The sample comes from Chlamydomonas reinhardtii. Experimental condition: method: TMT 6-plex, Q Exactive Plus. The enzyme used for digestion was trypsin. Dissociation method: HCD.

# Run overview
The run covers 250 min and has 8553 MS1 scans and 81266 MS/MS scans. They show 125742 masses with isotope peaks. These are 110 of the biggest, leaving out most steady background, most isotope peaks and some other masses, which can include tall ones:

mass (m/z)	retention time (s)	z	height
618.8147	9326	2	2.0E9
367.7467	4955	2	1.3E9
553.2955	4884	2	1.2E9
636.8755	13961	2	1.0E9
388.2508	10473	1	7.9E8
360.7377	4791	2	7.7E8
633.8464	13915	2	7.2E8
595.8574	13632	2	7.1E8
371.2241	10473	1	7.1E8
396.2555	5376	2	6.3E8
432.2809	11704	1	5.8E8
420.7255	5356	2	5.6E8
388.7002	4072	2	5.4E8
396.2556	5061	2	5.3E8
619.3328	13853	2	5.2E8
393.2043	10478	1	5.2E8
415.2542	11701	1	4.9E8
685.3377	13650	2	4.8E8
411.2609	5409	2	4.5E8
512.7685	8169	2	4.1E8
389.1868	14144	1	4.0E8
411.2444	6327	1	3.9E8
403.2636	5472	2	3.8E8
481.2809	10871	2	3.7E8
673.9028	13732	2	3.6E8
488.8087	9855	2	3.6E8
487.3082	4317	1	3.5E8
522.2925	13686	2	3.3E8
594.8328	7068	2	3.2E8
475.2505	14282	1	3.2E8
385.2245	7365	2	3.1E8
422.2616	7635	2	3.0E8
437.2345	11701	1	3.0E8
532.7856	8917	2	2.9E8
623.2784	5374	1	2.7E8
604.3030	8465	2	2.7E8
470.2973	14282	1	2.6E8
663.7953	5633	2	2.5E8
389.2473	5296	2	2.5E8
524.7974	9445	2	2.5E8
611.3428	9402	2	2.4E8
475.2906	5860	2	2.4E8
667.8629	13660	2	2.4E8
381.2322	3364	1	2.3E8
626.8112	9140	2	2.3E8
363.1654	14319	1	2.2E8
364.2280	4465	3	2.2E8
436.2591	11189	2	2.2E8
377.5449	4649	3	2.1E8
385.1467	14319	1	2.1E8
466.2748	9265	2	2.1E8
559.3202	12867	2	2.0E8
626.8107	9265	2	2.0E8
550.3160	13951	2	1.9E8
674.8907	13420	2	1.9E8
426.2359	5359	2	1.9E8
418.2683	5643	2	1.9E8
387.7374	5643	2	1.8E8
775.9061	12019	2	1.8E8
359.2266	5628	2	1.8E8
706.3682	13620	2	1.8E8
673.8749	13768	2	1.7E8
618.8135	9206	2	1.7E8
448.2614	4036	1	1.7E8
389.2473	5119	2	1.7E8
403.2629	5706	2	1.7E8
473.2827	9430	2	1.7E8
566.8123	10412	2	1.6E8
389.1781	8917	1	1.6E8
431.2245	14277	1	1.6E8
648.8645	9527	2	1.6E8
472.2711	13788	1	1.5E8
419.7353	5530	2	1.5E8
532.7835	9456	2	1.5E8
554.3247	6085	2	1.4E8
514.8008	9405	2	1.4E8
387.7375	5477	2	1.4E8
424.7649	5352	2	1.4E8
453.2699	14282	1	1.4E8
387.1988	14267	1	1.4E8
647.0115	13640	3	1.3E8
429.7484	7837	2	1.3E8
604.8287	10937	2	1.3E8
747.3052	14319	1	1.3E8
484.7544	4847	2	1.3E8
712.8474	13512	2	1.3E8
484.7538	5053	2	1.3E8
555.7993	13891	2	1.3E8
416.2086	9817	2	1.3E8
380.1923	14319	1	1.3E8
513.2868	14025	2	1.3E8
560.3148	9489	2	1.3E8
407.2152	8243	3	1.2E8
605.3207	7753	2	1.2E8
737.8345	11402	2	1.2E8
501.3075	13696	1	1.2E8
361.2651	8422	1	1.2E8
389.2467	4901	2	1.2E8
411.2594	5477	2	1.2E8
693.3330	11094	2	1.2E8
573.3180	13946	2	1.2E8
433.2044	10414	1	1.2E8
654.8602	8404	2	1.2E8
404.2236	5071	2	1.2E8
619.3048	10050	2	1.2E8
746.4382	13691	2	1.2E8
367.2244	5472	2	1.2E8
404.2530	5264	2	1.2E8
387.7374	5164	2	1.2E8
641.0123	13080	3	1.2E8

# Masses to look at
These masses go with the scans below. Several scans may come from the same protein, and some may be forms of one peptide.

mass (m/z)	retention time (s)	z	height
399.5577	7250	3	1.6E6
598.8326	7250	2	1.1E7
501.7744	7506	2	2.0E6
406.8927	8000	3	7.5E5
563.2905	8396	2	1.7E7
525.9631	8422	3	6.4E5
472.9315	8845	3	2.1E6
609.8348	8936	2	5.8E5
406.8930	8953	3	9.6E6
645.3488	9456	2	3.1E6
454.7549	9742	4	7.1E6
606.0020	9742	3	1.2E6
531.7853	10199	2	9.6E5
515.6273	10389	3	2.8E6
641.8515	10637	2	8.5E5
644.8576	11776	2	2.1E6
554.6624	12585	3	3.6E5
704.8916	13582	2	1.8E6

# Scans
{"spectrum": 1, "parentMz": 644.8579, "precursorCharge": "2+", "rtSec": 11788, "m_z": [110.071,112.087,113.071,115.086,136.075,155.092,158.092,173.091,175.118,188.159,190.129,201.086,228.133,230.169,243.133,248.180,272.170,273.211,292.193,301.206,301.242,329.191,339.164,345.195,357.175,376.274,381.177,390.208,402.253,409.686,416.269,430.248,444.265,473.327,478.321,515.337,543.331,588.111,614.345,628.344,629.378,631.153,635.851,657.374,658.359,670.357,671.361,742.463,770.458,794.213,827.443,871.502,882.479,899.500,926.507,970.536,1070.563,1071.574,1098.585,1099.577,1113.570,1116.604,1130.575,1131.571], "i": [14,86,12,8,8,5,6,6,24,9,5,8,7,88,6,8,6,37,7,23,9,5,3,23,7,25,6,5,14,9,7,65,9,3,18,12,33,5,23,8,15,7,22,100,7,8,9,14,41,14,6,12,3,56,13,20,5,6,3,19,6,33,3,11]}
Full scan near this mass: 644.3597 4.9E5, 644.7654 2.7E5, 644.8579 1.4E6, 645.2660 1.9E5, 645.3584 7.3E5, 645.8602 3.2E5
Peak labels: nothing assigned
Putative IDs: not identified

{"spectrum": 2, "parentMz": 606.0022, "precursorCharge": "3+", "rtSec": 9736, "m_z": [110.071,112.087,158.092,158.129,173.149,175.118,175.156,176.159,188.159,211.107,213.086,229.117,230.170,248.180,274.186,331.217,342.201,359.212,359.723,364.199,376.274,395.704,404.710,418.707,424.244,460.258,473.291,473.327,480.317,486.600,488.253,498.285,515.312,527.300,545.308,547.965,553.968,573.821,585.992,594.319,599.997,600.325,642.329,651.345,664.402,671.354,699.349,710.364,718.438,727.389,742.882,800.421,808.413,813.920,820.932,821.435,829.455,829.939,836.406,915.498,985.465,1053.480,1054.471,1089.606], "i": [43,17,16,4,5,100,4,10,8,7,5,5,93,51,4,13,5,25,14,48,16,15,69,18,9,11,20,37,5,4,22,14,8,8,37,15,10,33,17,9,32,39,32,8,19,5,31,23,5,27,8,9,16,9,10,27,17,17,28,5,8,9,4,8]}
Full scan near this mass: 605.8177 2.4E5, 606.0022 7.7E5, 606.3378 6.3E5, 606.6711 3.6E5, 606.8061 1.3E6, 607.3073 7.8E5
Peak labels: 175.118: y1; 718.438: y4; 359.723: y4++; 424.244: y5++; 1089.606: y7; 545.308: y7++; 651.345: y9++; 486.600: y10+++; 359.212: b1; 515.312: b2; 727.389: b4; 364.199: b4++; 821.435: b10++; 158.092: y1-NH3; 498.285: b2-NH3; 710.364: b4-NH3; 331.217: a1; 599.997: prec-H2O+++; 600.325: prec-NH3+++; 112.087: immonium R-NH3; 230.170: cleaved tag
Putative IDs:
- (tmt)-ERPDLEEAK(tmt)DR (confidence 0.98)

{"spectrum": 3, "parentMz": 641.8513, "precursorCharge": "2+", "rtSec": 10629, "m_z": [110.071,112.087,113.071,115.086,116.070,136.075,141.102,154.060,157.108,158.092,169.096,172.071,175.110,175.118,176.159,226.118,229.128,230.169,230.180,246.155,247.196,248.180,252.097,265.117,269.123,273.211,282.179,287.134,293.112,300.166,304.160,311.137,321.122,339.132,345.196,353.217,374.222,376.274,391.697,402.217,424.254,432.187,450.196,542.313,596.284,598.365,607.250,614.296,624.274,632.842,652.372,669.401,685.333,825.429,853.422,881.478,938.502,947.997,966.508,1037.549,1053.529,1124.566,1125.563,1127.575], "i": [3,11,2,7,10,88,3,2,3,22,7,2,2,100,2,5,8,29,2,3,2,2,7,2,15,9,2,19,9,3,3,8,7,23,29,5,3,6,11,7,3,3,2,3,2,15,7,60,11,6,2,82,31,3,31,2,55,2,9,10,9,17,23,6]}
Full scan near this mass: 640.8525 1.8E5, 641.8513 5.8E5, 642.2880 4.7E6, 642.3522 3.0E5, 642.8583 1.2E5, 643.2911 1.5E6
Peak labels: 175.118: y1; 246.155: y2; 598.365: y6; 669.401: y7; 881.478: y9; 938.502: y10; 345.196: b1; 402.217: b2; 614.296: b4; 685.333: b5; 853.422: b7; 966.508: b8; 1037.549: b9; 157.108: y1-H2O; 158.092: y1-NH3; 229.128: y2-NH3; 300.166: y3-NH3; 652.372: y7-NH3; 596.284: b4-H2O; 374.222: a2; 825.429: a7; 632.842: prec-H2O++; 141.102: AP-CO internal; 169.096: AP internal; 282.179: PAL internal; 353.217: APAL internal; 424.254: PALAA internal; 112.087: immonium R-NH3; 230.169: cleaved tag
Putative IDs:
- (tmt)-DGPDAPALAAR (confidence 0.99)

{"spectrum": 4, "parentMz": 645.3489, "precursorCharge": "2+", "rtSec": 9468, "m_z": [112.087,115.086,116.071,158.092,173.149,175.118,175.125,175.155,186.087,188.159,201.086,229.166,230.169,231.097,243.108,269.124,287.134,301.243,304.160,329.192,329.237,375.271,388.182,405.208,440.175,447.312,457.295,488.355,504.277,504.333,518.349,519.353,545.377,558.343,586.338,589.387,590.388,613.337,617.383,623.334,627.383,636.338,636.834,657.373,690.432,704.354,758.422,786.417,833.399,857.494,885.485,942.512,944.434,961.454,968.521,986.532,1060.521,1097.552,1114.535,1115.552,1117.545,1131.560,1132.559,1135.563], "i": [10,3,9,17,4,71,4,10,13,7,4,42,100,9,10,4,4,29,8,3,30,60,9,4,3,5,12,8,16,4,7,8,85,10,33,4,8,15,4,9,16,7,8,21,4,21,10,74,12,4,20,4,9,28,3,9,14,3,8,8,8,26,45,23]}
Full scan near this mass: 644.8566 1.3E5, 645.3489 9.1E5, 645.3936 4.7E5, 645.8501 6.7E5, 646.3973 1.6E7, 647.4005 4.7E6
Peak labels: 175.118: y1; 304.160: y2; 405.208: y3; 504.277: y4; 704.354: y6; 833.399: y7; 961.454: y8; 329.237: b1; 457.295: b2; 586.338: b3; 657.373: b4; 786.417: b5; 885.485: b6; 986.532: b7; 158.092: y1-NH3; 287.134: y2-NH3; 388.182: y3-NH3; 944.434: y8-NH3; 968.521: b7-H2O; 301.243: a1; 558.343: a3; 758.422: a5; 857.494: a6; 636.338: prec-H2O++; 636.834: prec-NH3++; 201.086: EA internal; 231.097: TE internal; 112.087: immonium R-NH3; 230.169: cleaved tag
Putative IDs:
- (tmt)-VQEAEVTER (confidence 0.99)

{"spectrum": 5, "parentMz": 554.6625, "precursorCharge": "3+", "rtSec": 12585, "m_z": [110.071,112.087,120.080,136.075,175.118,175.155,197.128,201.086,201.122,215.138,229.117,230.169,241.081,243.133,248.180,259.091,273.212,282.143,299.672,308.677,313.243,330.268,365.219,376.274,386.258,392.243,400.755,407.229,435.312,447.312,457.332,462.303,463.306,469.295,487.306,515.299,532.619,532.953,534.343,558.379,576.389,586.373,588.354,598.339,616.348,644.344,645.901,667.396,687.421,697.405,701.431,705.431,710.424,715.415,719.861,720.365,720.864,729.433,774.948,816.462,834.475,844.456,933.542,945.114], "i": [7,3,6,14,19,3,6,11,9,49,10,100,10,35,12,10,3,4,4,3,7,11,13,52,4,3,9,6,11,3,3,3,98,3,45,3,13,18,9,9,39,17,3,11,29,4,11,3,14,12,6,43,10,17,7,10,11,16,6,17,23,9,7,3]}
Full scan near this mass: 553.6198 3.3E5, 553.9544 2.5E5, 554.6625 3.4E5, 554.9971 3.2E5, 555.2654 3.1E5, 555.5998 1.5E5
Peak labels: 376.274: y1; 463.306: y2; 576.389: y3; 705.431: y4; 834.475: y5; 933.542: y6; 645.901: y7++; 710.424: y8++; 774.948: y9++; 243.133: b2; 729.433: b4; 365.219: b4++; 558.379: y3-H2O; 687.421: y4-H2O; 816.462: y5-H2O; 215.138: a2; 201.122: LS internal; 229.117: VE internal; 241.081: EE-H2O internal; 259.091: EE internal; 457.332: K(tmt)V internal; 469.295: EK(tmt)-H2O internal; 487.306: EK(tmt) internal; 586.373: EK(tmt)V internal; 598.339: EEK(tmt)-H2O internal; 616.348: EEK(tmt) internal; 715.415: EEK(tmt)V internal; 230.169: cleaved tag
Putative IDs:
- LEEK(tmt)VEELSK(tmt) (confidence 0.99)

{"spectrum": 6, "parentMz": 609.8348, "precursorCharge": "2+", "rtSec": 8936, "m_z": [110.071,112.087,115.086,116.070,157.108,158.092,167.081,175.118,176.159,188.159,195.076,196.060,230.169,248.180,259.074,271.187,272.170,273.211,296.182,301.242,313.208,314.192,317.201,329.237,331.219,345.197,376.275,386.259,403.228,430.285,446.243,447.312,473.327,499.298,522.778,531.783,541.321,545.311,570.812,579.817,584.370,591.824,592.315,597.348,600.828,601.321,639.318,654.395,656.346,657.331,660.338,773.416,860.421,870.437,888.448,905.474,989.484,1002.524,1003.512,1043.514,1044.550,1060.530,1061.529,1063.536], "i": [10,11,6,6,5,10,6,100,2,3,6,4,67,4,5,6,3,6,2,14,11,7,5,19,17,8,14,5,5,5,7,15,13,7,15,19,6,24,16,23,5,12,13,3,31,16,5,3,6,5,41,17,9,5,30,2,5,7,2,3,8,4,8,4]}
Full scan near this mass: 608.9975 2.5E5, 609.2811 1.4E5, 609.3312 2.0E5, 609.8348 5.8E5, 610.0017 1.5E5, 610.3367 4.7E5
Peak labels: 175.118: y1; 331.219: y2; 446.243: y3; 329.237: b1; 430.285: b2; 545.311: b3; 660.338: b4; 773.416: b5; 888.448: b6; 1044.550: b7; 522.778: b7++; 157.108: y1-H2O; 158.092: y1-NH3; 313.208: y2-H2O; 314.192: y2-NH3; 541.321: y4-H2O; 656.346: y5-H2O; 657.331: y5-NH3; 870.437: b6-H2O; 301.242: a1; 600.828: prec-H2O++; 601.321: prec-NH3++; 112.087: immonium R-NH3; 230.169: cleaved tag
Putative IDs:
- (tmt)-VTDDLDRR (confidence 0.99)

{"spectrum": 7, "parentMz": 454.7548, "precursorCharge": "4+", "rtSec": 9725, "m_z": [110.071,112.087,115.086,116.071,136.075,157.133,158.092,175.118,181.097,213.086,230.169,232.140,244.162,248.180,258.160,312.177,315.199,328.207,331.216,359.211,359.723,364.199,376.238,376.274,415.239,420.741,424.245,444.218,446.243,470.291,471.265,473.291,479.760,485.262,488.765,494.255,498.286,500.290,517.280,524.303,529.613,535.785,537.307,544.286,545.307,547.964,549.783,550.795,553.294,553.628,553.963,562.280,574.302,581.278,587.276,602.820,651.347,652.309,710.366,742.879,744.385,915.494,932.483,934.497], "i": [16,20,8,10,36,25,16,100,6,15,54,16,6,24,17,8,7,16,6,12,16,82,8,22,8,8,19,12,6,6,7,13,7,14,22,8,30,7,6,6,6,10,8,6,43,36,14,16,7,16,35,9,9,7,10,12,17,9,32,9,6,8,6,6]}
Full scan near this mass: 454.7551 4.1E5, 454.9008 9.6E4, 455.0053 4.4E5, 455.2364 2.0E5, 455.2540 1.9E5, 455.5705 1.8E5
The same neutral mass as scan 2, in a different charge state and at about the same time. The peaks in common include scan 2's b1, b4++, y1, y4++, y5++, y7++ and y9++.
Peak labels: 175.118: y1; 359.723: y4++; 424.245: y5++; 488.765: y6++; 545.307: y7++; 602.820: y8++; 651.347: y9++; 359.211: b1; 258.160: b2++; 364.199: b4++; 420.741: b5++; 485.262: b6++; 549.783: b7++; 547.964: b10+++; 158.092: y1-NH3; 315.199: y3-H2O++; 415.239: y5-H2O++; 479.760: y6-H2O++; 498.286: b2-NH3; 710.366: b4-NH3; 331.216: a1; 213.086: PD internal; 473.291: K(tmt)D internal; 112.087: immonium R-NH3; 230.169: cleaved tag
Putative IDs:
- (tmt)-ERPDLEEAK(tmt)DR (confidence 0.99)

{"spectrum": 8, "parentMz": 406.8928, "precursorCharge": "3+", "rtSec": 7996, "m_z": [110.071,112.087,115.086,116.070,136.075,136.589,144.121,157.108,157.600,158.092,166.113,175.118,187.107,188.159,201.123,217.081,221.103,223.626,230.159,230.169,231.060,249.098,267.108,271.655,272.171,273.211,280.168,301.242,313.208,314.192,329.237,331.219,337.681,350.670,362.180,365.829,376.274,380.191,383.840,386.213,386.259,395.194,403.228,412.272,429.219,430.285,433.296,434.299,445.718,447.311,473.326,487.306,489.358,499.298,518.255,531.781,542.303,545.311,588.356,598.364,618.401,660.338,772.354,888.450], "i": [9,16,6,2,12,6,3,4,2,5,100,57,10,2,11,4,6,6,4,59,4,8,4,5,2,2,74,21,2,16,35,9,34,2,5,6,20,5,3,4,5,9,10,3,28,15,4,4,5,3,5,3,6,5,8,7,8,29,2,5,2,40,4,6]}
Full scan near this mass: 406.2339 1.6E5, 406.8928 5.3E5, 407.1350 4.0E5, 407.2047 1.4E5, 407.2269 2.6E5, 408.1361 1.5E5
The same neutral mass as scan 6, at another charge, but 16 min earlier. The peaks in common include that scan's b1, b2, b3, b4, b6, y1 and y2.
Peak labels: 175.118: y1; 331.219: y2; 166.113: y2++; 223.626: y3++; 280.168: y4++; 337.681: y5++; 395.194: y6++; 445.718: y7++; 329.237: b1; 430.285: b2; 545.311: b3; 660.338: b4; 888.450: b6; 157.108: y1-H2O; 158.092: y1-NH3; 313.208: y2-H2O; 314.192: y2-NH3; 157.600: y2-NH3++; 429.219: y3-NH3; 542.303: y4-NH3; 271.655: y4-NH3++; 772.354: y6-NH3; 412.272: b2-H2O; 301.242: a1; 217.081: TD internal; 231.060: DD internal; 112.087: immonium R-NH3; 230.169: cleaved tag
Putative IDs:
- (tmt)-VTDDLDRR (confidence 0.99)

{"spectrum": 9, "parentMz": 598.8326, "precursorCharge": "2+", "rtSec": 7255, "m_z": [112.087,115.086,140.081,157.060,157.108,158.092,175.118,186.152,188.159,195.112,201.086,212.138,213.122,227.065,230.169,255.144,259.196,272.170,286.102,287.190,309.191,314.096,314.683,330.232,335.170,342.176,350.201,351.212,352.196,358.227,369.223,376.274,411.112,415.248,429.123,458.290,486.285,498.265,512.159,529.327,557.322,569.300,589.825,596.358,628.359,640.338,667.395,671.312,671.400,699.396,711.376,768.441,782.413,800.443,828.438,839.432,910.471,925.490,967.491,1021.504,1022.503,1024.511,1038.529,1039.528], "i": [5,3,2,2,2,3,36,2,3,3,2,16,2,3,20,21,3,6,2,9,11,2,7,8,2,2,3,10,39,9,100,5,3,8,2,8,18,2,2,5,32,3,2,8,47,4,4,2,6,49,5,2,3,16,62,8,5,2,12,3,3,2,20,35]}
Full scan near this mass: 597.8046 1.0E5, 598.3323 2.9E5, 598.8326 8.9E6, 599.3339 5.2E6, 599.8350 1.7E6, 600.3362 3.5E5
Peak labels: 175.118: y1; 272.170: y2; 369.223: y3; 498.265: y4; 569.300: y5; 640.338: y6; 711.376: y7; 782.413: y8; 839.432: y9; 910.471: y10; 287.190: b1; 358.227: b2; 415.248: b3; 486.285: b4; 557.322: b5; 628.359: b6; 699.396: b7; 828.438: b8; 925.490: b9; 157.108: y1-H2O; 158.092: y1-NH3; 255.144: y2-NH3; 351.212: y3-H2O; 352.196: y3-NH3; 259.196: a1; 330.232: a2; 458.290: a4; 529.327: a5; 671.400: a7; 800.443: a8; 589.825: prec-H2O++; 195.112: PP internal; 201.086: AE internal; 112.087: immonium R-NH3; 230.169: cleaved tag
Putative IDs:
- (tmt)-GAGAAAAEPPR (confidence 0.99)

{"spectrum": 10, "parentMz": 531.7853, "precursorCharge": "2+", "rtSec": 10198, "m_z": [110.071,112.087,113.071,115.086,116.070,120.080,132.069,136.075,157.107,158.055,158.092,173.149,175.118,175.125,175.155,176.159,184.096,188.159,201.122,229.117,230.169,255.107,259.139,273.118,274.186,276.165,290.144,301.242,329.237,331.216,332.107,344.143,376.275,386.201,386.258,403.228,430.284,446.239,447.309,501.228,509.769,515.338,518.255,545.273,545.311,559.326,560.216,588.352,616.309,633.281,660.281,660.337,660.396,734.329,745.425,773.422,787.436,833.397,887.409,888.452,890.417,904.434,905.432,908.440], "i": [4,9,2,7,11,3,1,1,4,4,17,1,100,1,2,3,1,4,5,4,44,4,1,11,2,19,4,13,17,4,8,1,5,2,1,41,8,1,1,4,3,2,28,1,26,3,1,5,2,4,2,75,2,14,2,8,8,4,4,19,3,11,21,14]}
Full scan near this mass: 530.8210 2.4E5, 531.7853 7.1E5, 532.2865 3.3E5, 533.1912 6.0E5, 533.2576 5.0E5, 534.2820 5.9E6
Against scan 6, this peptide measures about 156.10 Da lighter. The peaks in common include that scan's b1, b2, b3, b4, b5, b6 and y1. Shifted by that mass: that scan's y3 to 290.144 (y2 here).
Peak labels: 175.118: y1; 290.144: y2; 403.228: y3; 518.255: y4; 633.281: y5; 734.329: y6; 329.237: b1; 430.284: b2; 545.311: b3; 660.337: b4; 773.422: b5; 888.452: b6; 157.107: y1-H2O; 158.092: y1-NH3; 273.118: y2-NH3; 386.201: y3-NH3; 501.228: y4-NH3; 301.242: a1; 745.425: a5; 201.122: DL-CO internal; 229.117: DL internal; 332.107: TDD internal; 344.143: DDL internal; 112.087: immonium R-NH3; 230.169: cleaved tag
Putative IDs:
- (tmt)-VTDDLDR (confidence 0.99)

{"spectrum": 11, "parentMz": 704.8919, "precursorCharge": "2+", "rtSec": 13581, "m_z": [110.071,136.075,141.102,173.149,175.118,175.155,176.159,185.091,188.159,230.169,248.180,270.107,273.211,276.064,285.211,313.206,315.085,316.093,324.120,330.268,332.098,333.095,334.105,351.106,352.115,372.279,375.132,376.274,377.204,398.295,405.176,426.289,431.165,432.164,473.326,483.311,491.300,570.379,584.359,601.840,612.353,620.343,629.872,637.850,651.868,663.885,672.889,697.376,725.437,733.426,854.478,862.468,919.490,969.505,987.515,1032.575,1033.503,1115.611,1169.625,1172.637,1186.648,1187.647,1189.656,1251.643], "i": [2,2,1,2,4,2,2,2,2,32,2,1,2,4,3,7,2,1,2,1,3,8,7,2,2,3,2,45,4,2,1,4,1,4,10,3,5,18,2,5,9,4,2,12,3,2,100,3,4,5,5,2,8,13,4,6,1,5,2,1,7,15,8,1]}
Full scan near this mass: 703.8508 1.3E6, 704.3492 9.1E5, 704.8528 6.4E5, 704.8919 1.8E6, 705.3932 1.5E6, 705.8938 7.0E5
Peak labels: 376.274: y1; 491.300: y2; 620.343: y3; 733.426: y4; 862.468: y5; 919.490: y6; 1032.575: y7; 377.204: b1; 1033.503: b7; 426.289: b2-CH4SO; 483.311: b3-CH4SO; 612.353: b4-CH4SO; 725.437: b5-CH4SO; 854.478: b6-CH4SO; 969.505: b7-CH4SO; 672.889: prec-CH4SO++; 230.169: cleaved tag
Putative IDs:
- (tmt)-M(ox)LGELEDK(tmt) (confidence 0.99)

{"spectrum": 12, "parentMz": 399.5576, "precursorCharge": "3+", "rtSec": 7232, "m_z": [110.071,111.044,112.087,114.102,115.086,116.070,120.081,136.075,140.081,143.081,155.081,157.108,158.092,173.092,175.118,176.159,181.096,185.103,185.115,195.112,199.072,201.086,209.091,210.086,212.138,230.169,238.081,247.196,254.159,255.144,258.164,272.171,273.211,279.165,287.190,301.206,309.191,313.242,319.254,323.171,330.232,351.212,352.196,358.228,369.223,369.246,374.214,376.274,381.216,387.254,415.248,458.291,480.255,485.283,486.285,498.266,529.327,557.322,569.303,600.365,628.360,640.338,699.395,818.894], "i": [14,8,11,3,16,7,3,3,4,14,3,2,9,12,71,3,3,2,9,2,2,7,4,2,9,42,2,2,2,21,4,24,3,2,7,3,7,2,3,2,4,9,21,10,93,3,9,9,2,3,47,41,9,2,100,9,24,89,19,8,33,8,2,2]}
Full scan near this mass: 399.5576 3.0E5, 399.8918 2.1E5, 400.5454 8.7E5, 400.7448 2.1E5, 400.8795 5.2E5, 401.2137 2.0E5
The same neutral mass as scan 9, in a different charge state and at about the same time. The peaks in common include that scan's b6, b7, y1, y2, y3, y4, y5 and y6.
Peak labels: 175.118: y1; 272.171: y2; 369.223: y3; 185.115: y3++; 498.266: y4; 569.303: y5; 640.338: y6; 287.190: b1; 358.228: b2; 415.248: b3; 486.285: b4; 557.322: b5; 628.360: b6; 699.395: b7; 157.108: y1-H2O; 158.092: y1-NH3; 254.159: y2-H2O; 255.144: y2-NH3; 351.212: y3-H2O; 352.196: y3-NH3; 480.255: y4-H2O; 330.232: a2; 387.254: a3; 458.291: a4; 529.327: a5; 600.365: a6; 115.086: AA-CO internal; 143.081: AA internal; 173.092: AE-CO internal; 195.112: PP internal; 201.086: AE internal; 112.087: immonium R-NH3; 230.169: cleaved tag
Putative IDs:
- (tmt)-GAGAAAAEPPR (confidence 0.99)

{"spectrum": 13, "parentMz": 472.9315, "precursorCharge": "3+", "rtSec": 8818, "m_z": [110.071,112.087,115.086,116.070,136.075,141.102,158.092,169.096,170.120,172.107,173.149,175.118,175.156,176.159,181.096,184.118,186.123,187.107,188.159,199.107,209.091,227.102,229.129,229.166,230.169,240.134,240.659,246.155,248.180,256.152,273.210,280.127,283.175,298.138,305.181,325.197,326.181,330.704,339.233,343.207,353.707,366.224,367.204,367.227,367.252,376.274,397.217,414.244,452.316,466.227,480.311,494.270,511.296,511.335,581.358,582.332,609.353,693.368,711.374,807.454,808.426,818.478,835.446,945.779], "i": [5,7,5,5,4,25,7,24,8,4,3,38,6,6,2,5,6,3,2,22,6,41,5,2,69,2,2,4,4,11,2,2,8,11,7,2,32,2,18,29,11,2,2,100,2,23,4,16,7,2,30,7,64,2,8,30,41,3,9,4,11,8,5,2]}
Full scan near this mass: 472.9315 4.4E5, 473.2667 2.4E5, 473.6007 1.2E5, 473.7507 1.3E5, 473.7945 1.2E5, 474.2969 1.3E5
Peak labels: 175.118: y1; 246.155: y2; 343.207: y3; 172.107: y3++; 414.244: y4; 511.296: y5; 256.152: y5++; 582.332: y6; 711.374: y7; 808.426: y8; 367.227: b1; 184.118: b1++; 480.311: b2; 240.659: b2++; 609.353: b3; 305.181: b3++; 353.707: b4++; 835.446: b5; 158.092: y1-NH3; 229.129: y2-NH3; 325.197: y3-H2O; 326.181: y3-NH3; 397.217: y4-NH3; 494.270: y5-NH3; 693.368: y7-H2O; 339.233: a1; 452.316: a2; 581.358: a3; 807.454: a5; 141.102: AP-CO internal; 169.096: AP internal; 199.107: EP-CO internal; 209.091: EP-H2O internal; 227.102: EP internal; 240.134: APA internal; 280.127: PEA-H2O internal; 298.138: PEA internal; 466.227: PEAPA internal; 110.071: immonium H; 112.087: immonium R-NH3; 230.169: cleaved tag
Putative IDs:
- (tmt)-HIEPEAPAPAR (confidence 0.99)

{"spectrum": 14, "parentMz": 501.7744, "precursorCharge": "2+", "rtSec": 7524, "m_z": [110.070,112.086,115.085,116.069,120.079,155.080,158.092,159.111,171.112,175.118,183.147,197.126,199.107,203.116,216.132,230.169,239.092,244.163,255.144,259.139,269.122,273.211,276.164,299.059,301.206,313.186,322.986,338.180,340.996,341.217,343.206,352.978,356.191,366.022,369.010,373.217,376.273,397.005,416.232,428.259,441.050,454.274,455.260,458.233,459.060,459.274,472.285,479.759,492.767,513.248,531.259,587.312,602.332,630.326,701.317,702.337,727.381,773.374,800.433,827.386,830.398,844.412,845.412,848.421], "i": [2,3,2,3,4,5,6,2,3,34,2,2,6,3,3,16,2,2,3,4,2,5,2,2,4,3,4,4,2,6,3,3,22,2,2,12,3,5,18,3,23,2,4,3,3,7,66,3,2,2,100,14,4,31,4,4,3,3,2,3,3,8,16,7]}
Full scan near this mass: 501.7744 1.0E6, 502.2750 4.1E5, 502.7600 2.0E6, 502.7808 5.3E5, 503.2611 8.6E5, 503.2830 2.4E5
Peak labels: 175.118: y1; 276.164: y2; 373.217: y3; 472.285: y4; 587.312: y5; 702.337: y6; 301.206: b1; 416.232: b2; 531.259: b3; 630.326: b4; 727.381: b5; 158.092: y1-NH3; 259.139: y2-NH3; 356.191: y3-NH3; 454.274: y4-H2O; 455.260: y4-NH3; 513.248: b3-H2O; 273.211: a1; 602.332: a4; 492.767: prec-H2O++; 171.112: PT-CO internal; 197.126: VP internal; 199.107: PT internal; 112.086: immonium R-NH3; 230.169: cleaved tag
Putative IDs:
- (tmt)-ADDVPTR (confidence 0.99)

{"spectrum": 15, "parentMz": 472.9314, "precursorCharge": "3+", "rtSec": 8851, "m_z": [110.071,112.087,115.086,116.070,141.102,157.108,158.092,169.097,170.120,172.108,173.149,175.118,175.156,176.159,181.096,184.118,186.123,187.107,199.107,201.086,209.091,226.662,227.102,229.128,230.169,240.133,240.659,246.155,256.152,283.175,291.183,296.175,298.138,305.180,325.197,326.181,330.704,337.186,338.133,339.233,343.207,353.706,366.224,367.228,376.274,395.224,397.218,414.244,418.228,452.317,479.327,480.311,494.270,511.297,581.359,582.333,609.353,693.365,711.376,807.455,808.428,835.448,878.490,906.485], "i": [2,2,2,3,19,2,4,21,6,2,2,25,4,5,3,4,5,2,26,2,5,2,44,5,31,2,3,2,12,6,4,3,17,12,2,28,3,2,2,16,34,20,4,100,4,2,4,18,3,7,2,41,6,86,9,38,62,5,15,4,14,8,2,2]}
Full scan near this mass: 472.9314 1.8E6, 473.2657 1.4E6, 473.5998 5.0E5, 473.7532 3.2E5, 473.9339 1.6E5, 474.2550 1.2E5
The same precursor as scan 13. The peaks in common include scan 13's y3, y3++, y4, y5, y5++, y6, y7 and y8.
Peak labels: 175.118: y1; 246.155: y2; 343.207: y3; 172.108: y3++; 414.244: y4; 511.297: y5; 256.152: y5++; 582.333: y6; 711.376: y7; 808.428: y8; 367.228: b1; 184.118: b1++; 480.311: b2; 240.659: b2++; 609.353: b3; 305.180: b3++; 353.706: b4++; 835.448: b5; 418.228: b5++; 906.485: b6; 157.108: y1-H2O; 158.092: y1-NH3; 229.128: y2-NH3; 325.197: y3-H2O; 326.181: y3-NH3; 397.218: y4-NH3; 494.270: y5-NH3; 693.365: y7-H2O; 296.175: b3-H2O++; 339.233: a1; 452.317: a2; 581.359: a3; 807.455: a5; 878.490: a6; 141.102: AP-CO internal; 169.097: AP internal; 199.107: EP-CO internal; 201.086: EA internal; 209.091: EP-H2O internal; 227.102: EP internal; 240.133: APA internal; 298.138: PEA internal; 337.186: APAP internal; 110.071: immonium H; 112.087: immonium R-NH3; 230.169: cleaved tag
Putative IDs:
- (tmt)-HIEPEAPAPAR (confidence 0.99)

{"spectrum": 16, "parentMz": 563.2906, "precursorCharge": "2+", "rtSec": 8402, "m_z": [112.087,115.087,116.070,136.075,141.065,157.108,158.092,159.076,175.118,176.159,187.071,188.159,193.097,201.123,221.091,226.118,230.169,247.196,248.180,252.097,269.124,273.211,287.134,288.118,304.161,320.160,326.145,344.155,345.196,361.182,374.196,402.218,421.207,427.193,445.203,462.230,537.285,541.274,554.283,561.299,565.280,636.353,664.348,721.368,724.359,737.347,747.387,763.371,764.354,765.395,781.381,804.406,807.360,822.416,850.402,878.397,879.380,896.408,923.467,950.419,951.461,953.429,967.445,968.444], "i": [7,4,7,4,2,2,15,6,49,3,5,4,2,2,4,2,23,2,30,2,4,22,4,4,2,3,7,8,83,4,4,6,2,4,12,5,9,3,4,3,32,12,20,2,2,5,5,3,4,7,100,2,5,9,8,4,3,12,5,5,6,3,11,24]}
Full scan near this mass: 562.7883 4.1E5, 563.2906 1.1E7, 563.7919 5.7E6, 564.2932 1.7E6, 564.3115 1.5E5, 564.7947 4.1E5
Peak labels: 175.118: y1; 304.161: y2; 361.182: y3; 462.230: y4; 561.299: y5; 724.359: y6; 781.381: y7; 345.196: b1; 402.218: b2; 565.280: b3; 664.348: b4; 765.395: b5; 822.416: b6; 951.461: b7; 157.108: y1-H2O; 158.092: y1-NH3; 287.134: y2-NH3; 344.155: y3-NH3; 445.203: y4-NH3; 763.371: y7-H2O; 764.354: y7-NH3; 747.387: b5-H2O; 804.406: b6-H2O; 537.285: a3; 636.353: a4; 923.467: a7; 554.283: prec-H2O++; 141.065: TG-H2O internal; 159.076: TG internal; 187.071: GE internal; 193.097: GY-CO internal; 201.123: VT internal; 221.091: GY internal; 288.118: TGE internal; 320.160: GYV internal; 421.207: GYVT internal; 112.087: immonium R-NH3; 136.075: immonium Y; 230.169: cleaved tag
Putative IDs:
- (tmt)-N(deam)GYVTGER (confidence 0.99)

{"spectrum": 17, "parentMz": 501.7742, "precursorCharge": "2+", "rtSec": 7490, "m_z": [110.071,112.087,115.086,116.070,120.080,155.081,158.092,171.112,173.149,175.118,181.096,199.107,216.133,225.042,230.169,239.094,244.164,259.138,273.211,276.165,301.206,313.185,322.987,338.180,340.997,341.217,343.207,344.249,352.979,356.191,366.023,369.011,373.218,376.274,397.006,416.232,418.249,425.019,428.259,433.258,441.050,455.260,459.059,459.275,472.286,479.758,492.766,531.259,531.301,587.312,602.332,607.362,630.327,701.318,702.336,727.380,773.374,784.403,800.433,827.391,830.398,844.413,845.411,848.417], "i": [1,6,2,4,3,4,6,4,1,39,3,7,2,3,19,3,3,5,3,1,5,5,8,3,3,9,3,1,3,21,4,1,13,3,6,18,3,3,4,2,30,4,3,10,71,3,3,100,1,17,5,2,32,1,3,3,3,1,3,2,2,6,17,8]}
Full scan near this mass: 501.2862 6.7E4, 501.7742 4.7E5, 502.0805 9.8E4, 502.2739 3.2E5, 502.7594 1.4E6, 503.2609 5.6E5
The same precursor as scan 14. Shared peaks include that scan's b4, b5, y1, y2, y3, y4, y5 and y6.
Peak labels: 175.118: y1; 276.165: y2; 373.218: y3; 472.286: y4; 587.312: y5; 702.336: y6; 301.206: b1; 416.232: b2; 531.259: b3; 630.327: b4; 727.380: b5; 158.092: y1-NH3; 259.138: y2-NH3; 356.191: y3-NH3; 455.260: y4-NH3; 273.211: a1; 602.332: a4; 492.766: prec-H2O++; 171.112: PT-CO internal; 181.096: PT-H2O internal; 199.107: PT internal; 112.087: immonium R-NH3; 230.169: cleaved tag
Putative IDs:
- (tmt)-ADDVPTR (confidence 0.99)

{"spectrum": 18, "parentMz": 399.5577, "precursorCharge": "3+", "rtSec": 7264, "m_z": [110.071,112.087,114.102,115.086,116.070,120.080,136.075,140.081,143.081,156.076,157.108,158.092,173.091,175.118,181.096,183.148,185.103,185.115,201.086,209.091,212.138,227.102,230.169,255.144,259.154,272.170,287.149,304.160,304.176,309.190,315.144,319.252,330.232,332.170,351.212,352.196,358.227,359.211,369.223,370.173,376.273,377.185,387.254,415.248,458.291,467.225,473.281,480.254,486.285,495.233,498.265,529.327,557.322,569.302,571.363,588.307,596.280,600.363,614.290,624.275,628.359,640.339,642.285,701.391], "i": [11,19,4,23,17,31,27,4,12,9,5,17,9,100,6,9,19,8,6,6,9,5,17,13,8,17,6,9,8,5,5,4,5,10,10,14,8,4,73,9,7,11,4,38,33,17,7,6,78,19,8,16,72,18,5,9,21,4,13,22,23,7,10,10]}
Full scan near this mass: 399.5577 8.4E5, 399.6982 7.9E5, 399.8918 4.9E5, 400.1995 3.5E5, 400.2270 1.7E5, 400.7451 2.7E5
Same precursor as scan 12. Shared peaks include that scan's b6, y1, y2, y3, y3++, y4, y5 and y6.
Peak labels: 175.118: y1; 272.170: y2; 369.223: y3; 185.115: y3++; 498.265: y4; 569.302: y5; 640.339: y6; 304.160: y10+++; 358.227: b2; 415.248: b3; 486.285: b4; 557.322: b5; 628.359: b6; 157.108: y1-H2O; 158.092: y1-NH3; 255.144: y2-NH3; 351.212: y3-H2O; 352.196: y3-NH3; 480.254: y4-H2O; 330.232: a2; 387.254: a3; 458.291: a4; 529.327: a5; 600.363: a6; 115.086: AA-CO internal; 143.081: AA internal; 173.091: AE-CO internal; 201.086: AE internal; 209.091: EP-H2O internal; 227.102: EP internal; 112.087: immonium R-NH3; 230.169: cleaved tag
Putative IDs:
- (tmt)-GAGAAAAEPPR (confidence 0.99)

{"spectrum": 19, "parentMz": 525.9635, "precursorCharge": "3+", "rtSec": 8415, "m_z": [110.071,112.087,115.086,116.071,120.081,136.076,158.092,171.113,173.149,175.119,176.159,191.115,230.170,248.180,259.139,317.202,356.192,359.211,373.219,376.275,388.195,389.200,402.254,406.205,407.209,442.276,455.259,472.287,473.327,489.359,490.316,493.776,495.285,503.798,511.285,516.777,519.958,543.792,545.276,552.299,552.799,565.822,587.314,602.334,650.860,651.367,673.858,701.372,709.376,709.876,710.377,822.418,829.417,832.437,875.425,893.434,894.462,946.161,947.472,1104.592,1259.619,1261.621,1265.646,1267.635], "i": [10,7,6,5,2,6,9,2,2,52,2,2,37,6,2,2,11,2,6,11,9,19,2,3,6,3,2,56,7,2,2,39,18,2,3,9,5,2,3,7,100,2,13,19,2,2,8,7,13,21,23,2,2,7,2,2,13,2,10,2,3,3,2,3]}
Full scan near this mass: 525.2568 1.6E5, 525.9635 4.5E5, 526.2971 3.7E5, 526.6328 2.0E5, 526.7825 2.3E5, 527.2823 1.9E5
Compared with scan 14, the neutral mass is about 573.33 Da heavier. Shared peaks include scan 14's y1, y3, y4 and y5. Shifted by that mass: that scan's b3 to 1104.592 (b6 here).
Peak labels: 175.119: y1; 373.219: y3; 472.287: y4; 587.314: y5; 565.822: y8++; 317.202: b1; 402.254: b3++; 495.285: b5++; 1104.592: b6; 552.799: b6++; 602.334: b7++; 650.860: b8++; 158.092: y1-NH3; 259.139: y2-NH3; 356.192: y3-NH3; 455.259: y4-NH3; 543.792: b6-H2O++; 519.958: prec-H2O+++; 112.087: immonium R-NH3; 230.170: cleaved tag; 651.367: b8++ M+1
Putative IDs:
- (tmt)-SEK(tmt)ADDVPTR (confidence 0.99)

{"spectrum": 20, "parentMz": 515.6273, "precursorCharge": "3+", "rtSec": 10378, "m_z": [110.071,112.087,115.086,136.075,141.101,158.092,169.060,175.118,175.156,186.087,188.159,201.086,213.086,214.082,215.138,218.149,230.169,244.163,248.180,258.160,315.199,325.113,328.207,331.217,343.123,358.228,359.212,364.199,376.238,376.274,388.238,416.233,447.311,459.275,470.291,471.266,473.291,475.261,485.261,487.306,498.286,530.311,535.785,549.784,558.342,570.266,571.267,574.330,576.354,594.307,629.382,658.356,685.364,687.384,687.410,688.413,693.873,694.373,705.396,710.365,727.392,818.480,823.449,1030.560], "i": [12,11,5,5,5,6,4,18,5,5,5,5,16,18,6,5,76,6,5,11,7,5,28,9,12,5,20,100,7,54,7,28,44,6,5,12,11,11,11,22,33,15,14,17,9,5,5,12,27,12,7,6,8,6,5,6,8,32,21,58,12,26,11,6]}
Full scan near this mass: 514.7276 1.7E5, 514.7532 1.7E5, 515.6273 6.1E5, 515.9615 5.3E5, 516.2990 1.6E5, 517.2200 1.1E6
Against scan 2, the neutral mass is about 271.12 Da lighter. Shared peaks include scan 2's b1, b4 and b4++. Shifted by that mass: that scan's y4 to 447.311 (y2 here), y7 to 818.480 (y5 here).
Peak labels: 376.274: y1; 447.311: y2; 576.354: y3; 705.396: y4; 818.480: y5; 1030.560: y7; 359.212: b1; 258.160: b2++; 727.392: b4; 364.199: b4++; 485.261: b6++; 549.784: b7++; 558.342: y3-H2O; 687.384: y4-H2O; 498.286: b2-NH3; 710.365: b4-NH3; 823.449: b5-NH3; 331.217: a1; 201.086: EA internal; 213.086: PD internal; 112.087: immonium R-NH3; 230.169: cleaved tag
Putative IDs:
- (tmt)-ERPDLEEAK(tmt) (confidence 0.99)

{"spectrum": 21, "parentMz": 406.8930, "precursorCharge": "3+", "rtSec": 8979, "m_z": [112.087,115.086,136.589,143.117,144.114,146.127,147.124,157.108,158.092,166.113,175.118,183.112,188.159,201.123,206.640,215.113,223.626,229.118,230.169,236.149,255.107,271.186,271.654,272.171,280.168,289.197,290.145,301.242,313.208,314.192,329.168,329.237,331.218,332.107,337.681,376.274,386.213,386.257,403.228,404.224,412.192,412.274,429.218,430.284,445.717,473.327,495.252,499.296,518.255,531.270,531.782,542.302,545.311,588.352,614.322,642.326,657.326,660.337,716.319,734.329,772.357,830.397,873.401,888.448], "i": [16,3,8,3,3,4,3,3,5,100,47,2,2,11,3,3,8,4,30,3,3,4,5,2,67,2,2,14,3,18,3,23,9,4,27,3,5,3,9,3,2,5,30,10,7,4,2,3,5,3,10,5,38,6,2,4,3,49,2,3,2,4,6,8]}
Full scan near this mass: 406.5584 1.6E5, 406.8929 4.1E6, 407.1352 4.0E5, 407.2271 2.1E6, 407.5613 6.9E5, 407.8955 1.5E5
The same precursor as scan 8, but 16 min later. The peaks in common include that scan's b6, y1, y2, y2++, y3++, y4++, y5++ and y7++.
Peak labels: 175.118: y1; 331.218: y2; 166.113: y2++; 223.626: y3++; 280.168: y4++; 337.681: y5++; 445.717: y7++; 329.237: b1; 430.284: b2; 545.311: b3; 660.337: b4; 888.448: b6; 157.108: y1-H2O; 158.092: y1-NH3; 313.208: y2-H2O; 314.192: y2-NH3; 429.218: y3-NH3; 215.113: y3-NH3++; 542.302: y4-NH3; 271.654: y4-NH3++; 657.326: y5-NH3; 329.168: y5-NH3++; 772.357: y6-NH3; 873.401: y7-NH3; 412.274: b2-H2O; 642.326: b4-H2O; 301.242: a1; 201.123: DL-CO internal; 229.118: DL internal; 332.107: TDD internal; 112.087: immonium R-NH3; 230.169: cleaved tag
Putative IDs:
- (tmt)-VTDDLDRR (confidence 0.99)

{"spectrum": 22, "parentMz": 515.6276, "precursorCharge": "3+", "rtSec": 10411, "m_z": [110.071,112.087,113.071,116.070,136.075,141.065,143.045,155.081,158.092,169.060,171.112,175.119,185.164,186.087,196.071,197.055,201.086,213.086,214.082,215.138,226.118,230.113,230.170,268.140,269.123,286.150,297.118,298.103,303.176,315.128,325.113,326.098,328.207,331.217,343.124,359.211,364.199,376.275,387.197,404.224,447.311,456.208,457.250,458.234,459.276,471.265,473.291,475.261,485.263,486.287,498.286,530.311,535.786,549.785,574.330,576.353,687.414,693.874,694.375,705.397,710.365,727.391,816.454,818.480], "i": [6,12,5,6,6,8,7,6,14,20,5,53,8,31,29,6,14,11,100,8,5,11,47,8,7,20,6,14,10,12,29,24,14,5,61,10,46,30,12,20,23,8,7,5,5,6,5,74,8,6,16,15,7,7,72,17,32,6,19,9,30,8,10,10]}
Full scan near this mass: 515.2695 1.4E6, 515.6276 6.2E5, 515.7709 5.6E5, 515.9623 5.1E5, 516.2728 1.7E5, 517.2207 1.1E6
Same precursor as scan 20. Recurring here: scan 20's b4++, b6++, b7++, y1, y2, y3, y4 and y5.
Peak labels: 376.275: y1; 447.311: y2; 576.353: y3; 705.397: y4; 818.480: y5; 359.211: b1; 727.391: b4; 364.199: b4++; 485.263: b6++; 549.785: b7++; 498.286: b2-NH3; 710.365: b4-NH3; 331.217: a1; 112.087: immonium R-NH3; 230.170: cleaved tag
Putative IDs:
- (tmt)-ERPDLEEAK(tmt) (confidence 0.99)

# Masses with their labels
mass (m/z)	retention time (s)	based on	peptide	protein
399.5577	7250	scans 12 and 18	(tmt)-GAGAAAAEPPR	AAA+ ATPase domain-containing protein (A0A2K3CYE9)
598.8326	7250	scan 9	(tmt)-GAGAAAAEPPR	AAA+ ATPase domain-containing protein (A0A2K3CYE9)
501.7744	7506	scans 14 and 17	(tmt)-ADDVPTR	AAA+ ATPase domain-containing protein (A0A2K3CYE9)
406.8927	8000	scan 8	(tmt)-VTDDLDRR	AAA+ ATPase domain-containing protein (A0A2K3CYE9)
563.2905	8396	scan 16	(tmt)-N(deam)GYVTGER	AAA+ ATPase domain-containing protein (A0A2K3CYE9)
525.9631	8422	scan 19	(tmt)-SEK(tmt)ADDVPTR	AAA+ ATPase domain-containing protein (A0A2K3CYE9)
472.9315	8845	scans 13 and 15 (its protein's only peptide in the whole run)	(tmt)-HIEPEAPAPAR	Arf-GAP domain-containing protein (A0A2K3CPX5) (rests on one peptide)
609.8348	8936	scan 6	(tmt)-VTDDLDRR	AAA+ ATPase domain-containing protein (A0A2K3CYE9)
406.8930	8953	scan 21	(tmt)-VTDDLDRR	AAA+ ATPase domain-containing protein (A0A2K3CYE9)
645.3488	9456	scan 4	(tmt)-VQEAEVTER	AAA+ ATPase domain-containing protein (A0A2K3CYE9)
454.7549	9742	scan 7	(tmt)-ERPDLEEAK(tmt)DR	AAA+ ATPase domain-containing protein (A0A2K3CYE9)
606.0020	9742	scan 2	(tmt)-ERPDLEEAK(tmt)DR	AAA+ ATPase domain-containing protein (A0A2K3CYE9)
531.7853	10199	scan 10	(tmt)-VTDDLDR	AAA+ ATPase domain-containing protein (A0A2K3CYE9)
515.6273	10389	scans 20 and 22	(tmt)-ERPDLEEAK(tmt)	AAA+ ATPase domain-containing protein (A0A2K3CYE9)
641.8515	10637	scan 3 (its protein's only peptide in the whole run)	(tmt)-DGPDAPALAAR	Uncharacterized protein (A8IRI7) (rests on one peptide)
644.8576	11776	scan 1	unknown	-
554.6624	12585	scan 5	LEEK(tmt)VEELSK(tmt)	AAA+ ATPase domain-containing protein (A0A2K3CYE9)
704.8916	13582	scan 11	(tmt)-M(ox)LGELEDK(tmt)	AAA+ ATPase domain-containing protein (A0A2K3CYE9)

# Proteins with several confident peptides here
- Scans 2, 4, 5, 6, 7, 8, 9, 10, 11, 12, 14, 16, 17, 18, 19, 20, 21 and 22: 11 peptides of AAA+ ATPase domain-containing protein (CHLRE_14g627576v5, A0A2K3CYE9). These scans cover residues 3260-3270, 3281-3288, 3324-3332, 3383-3392, 3449-3459, 3600-3607, 3650-3659 and 3796-3803 of its 4191 residues.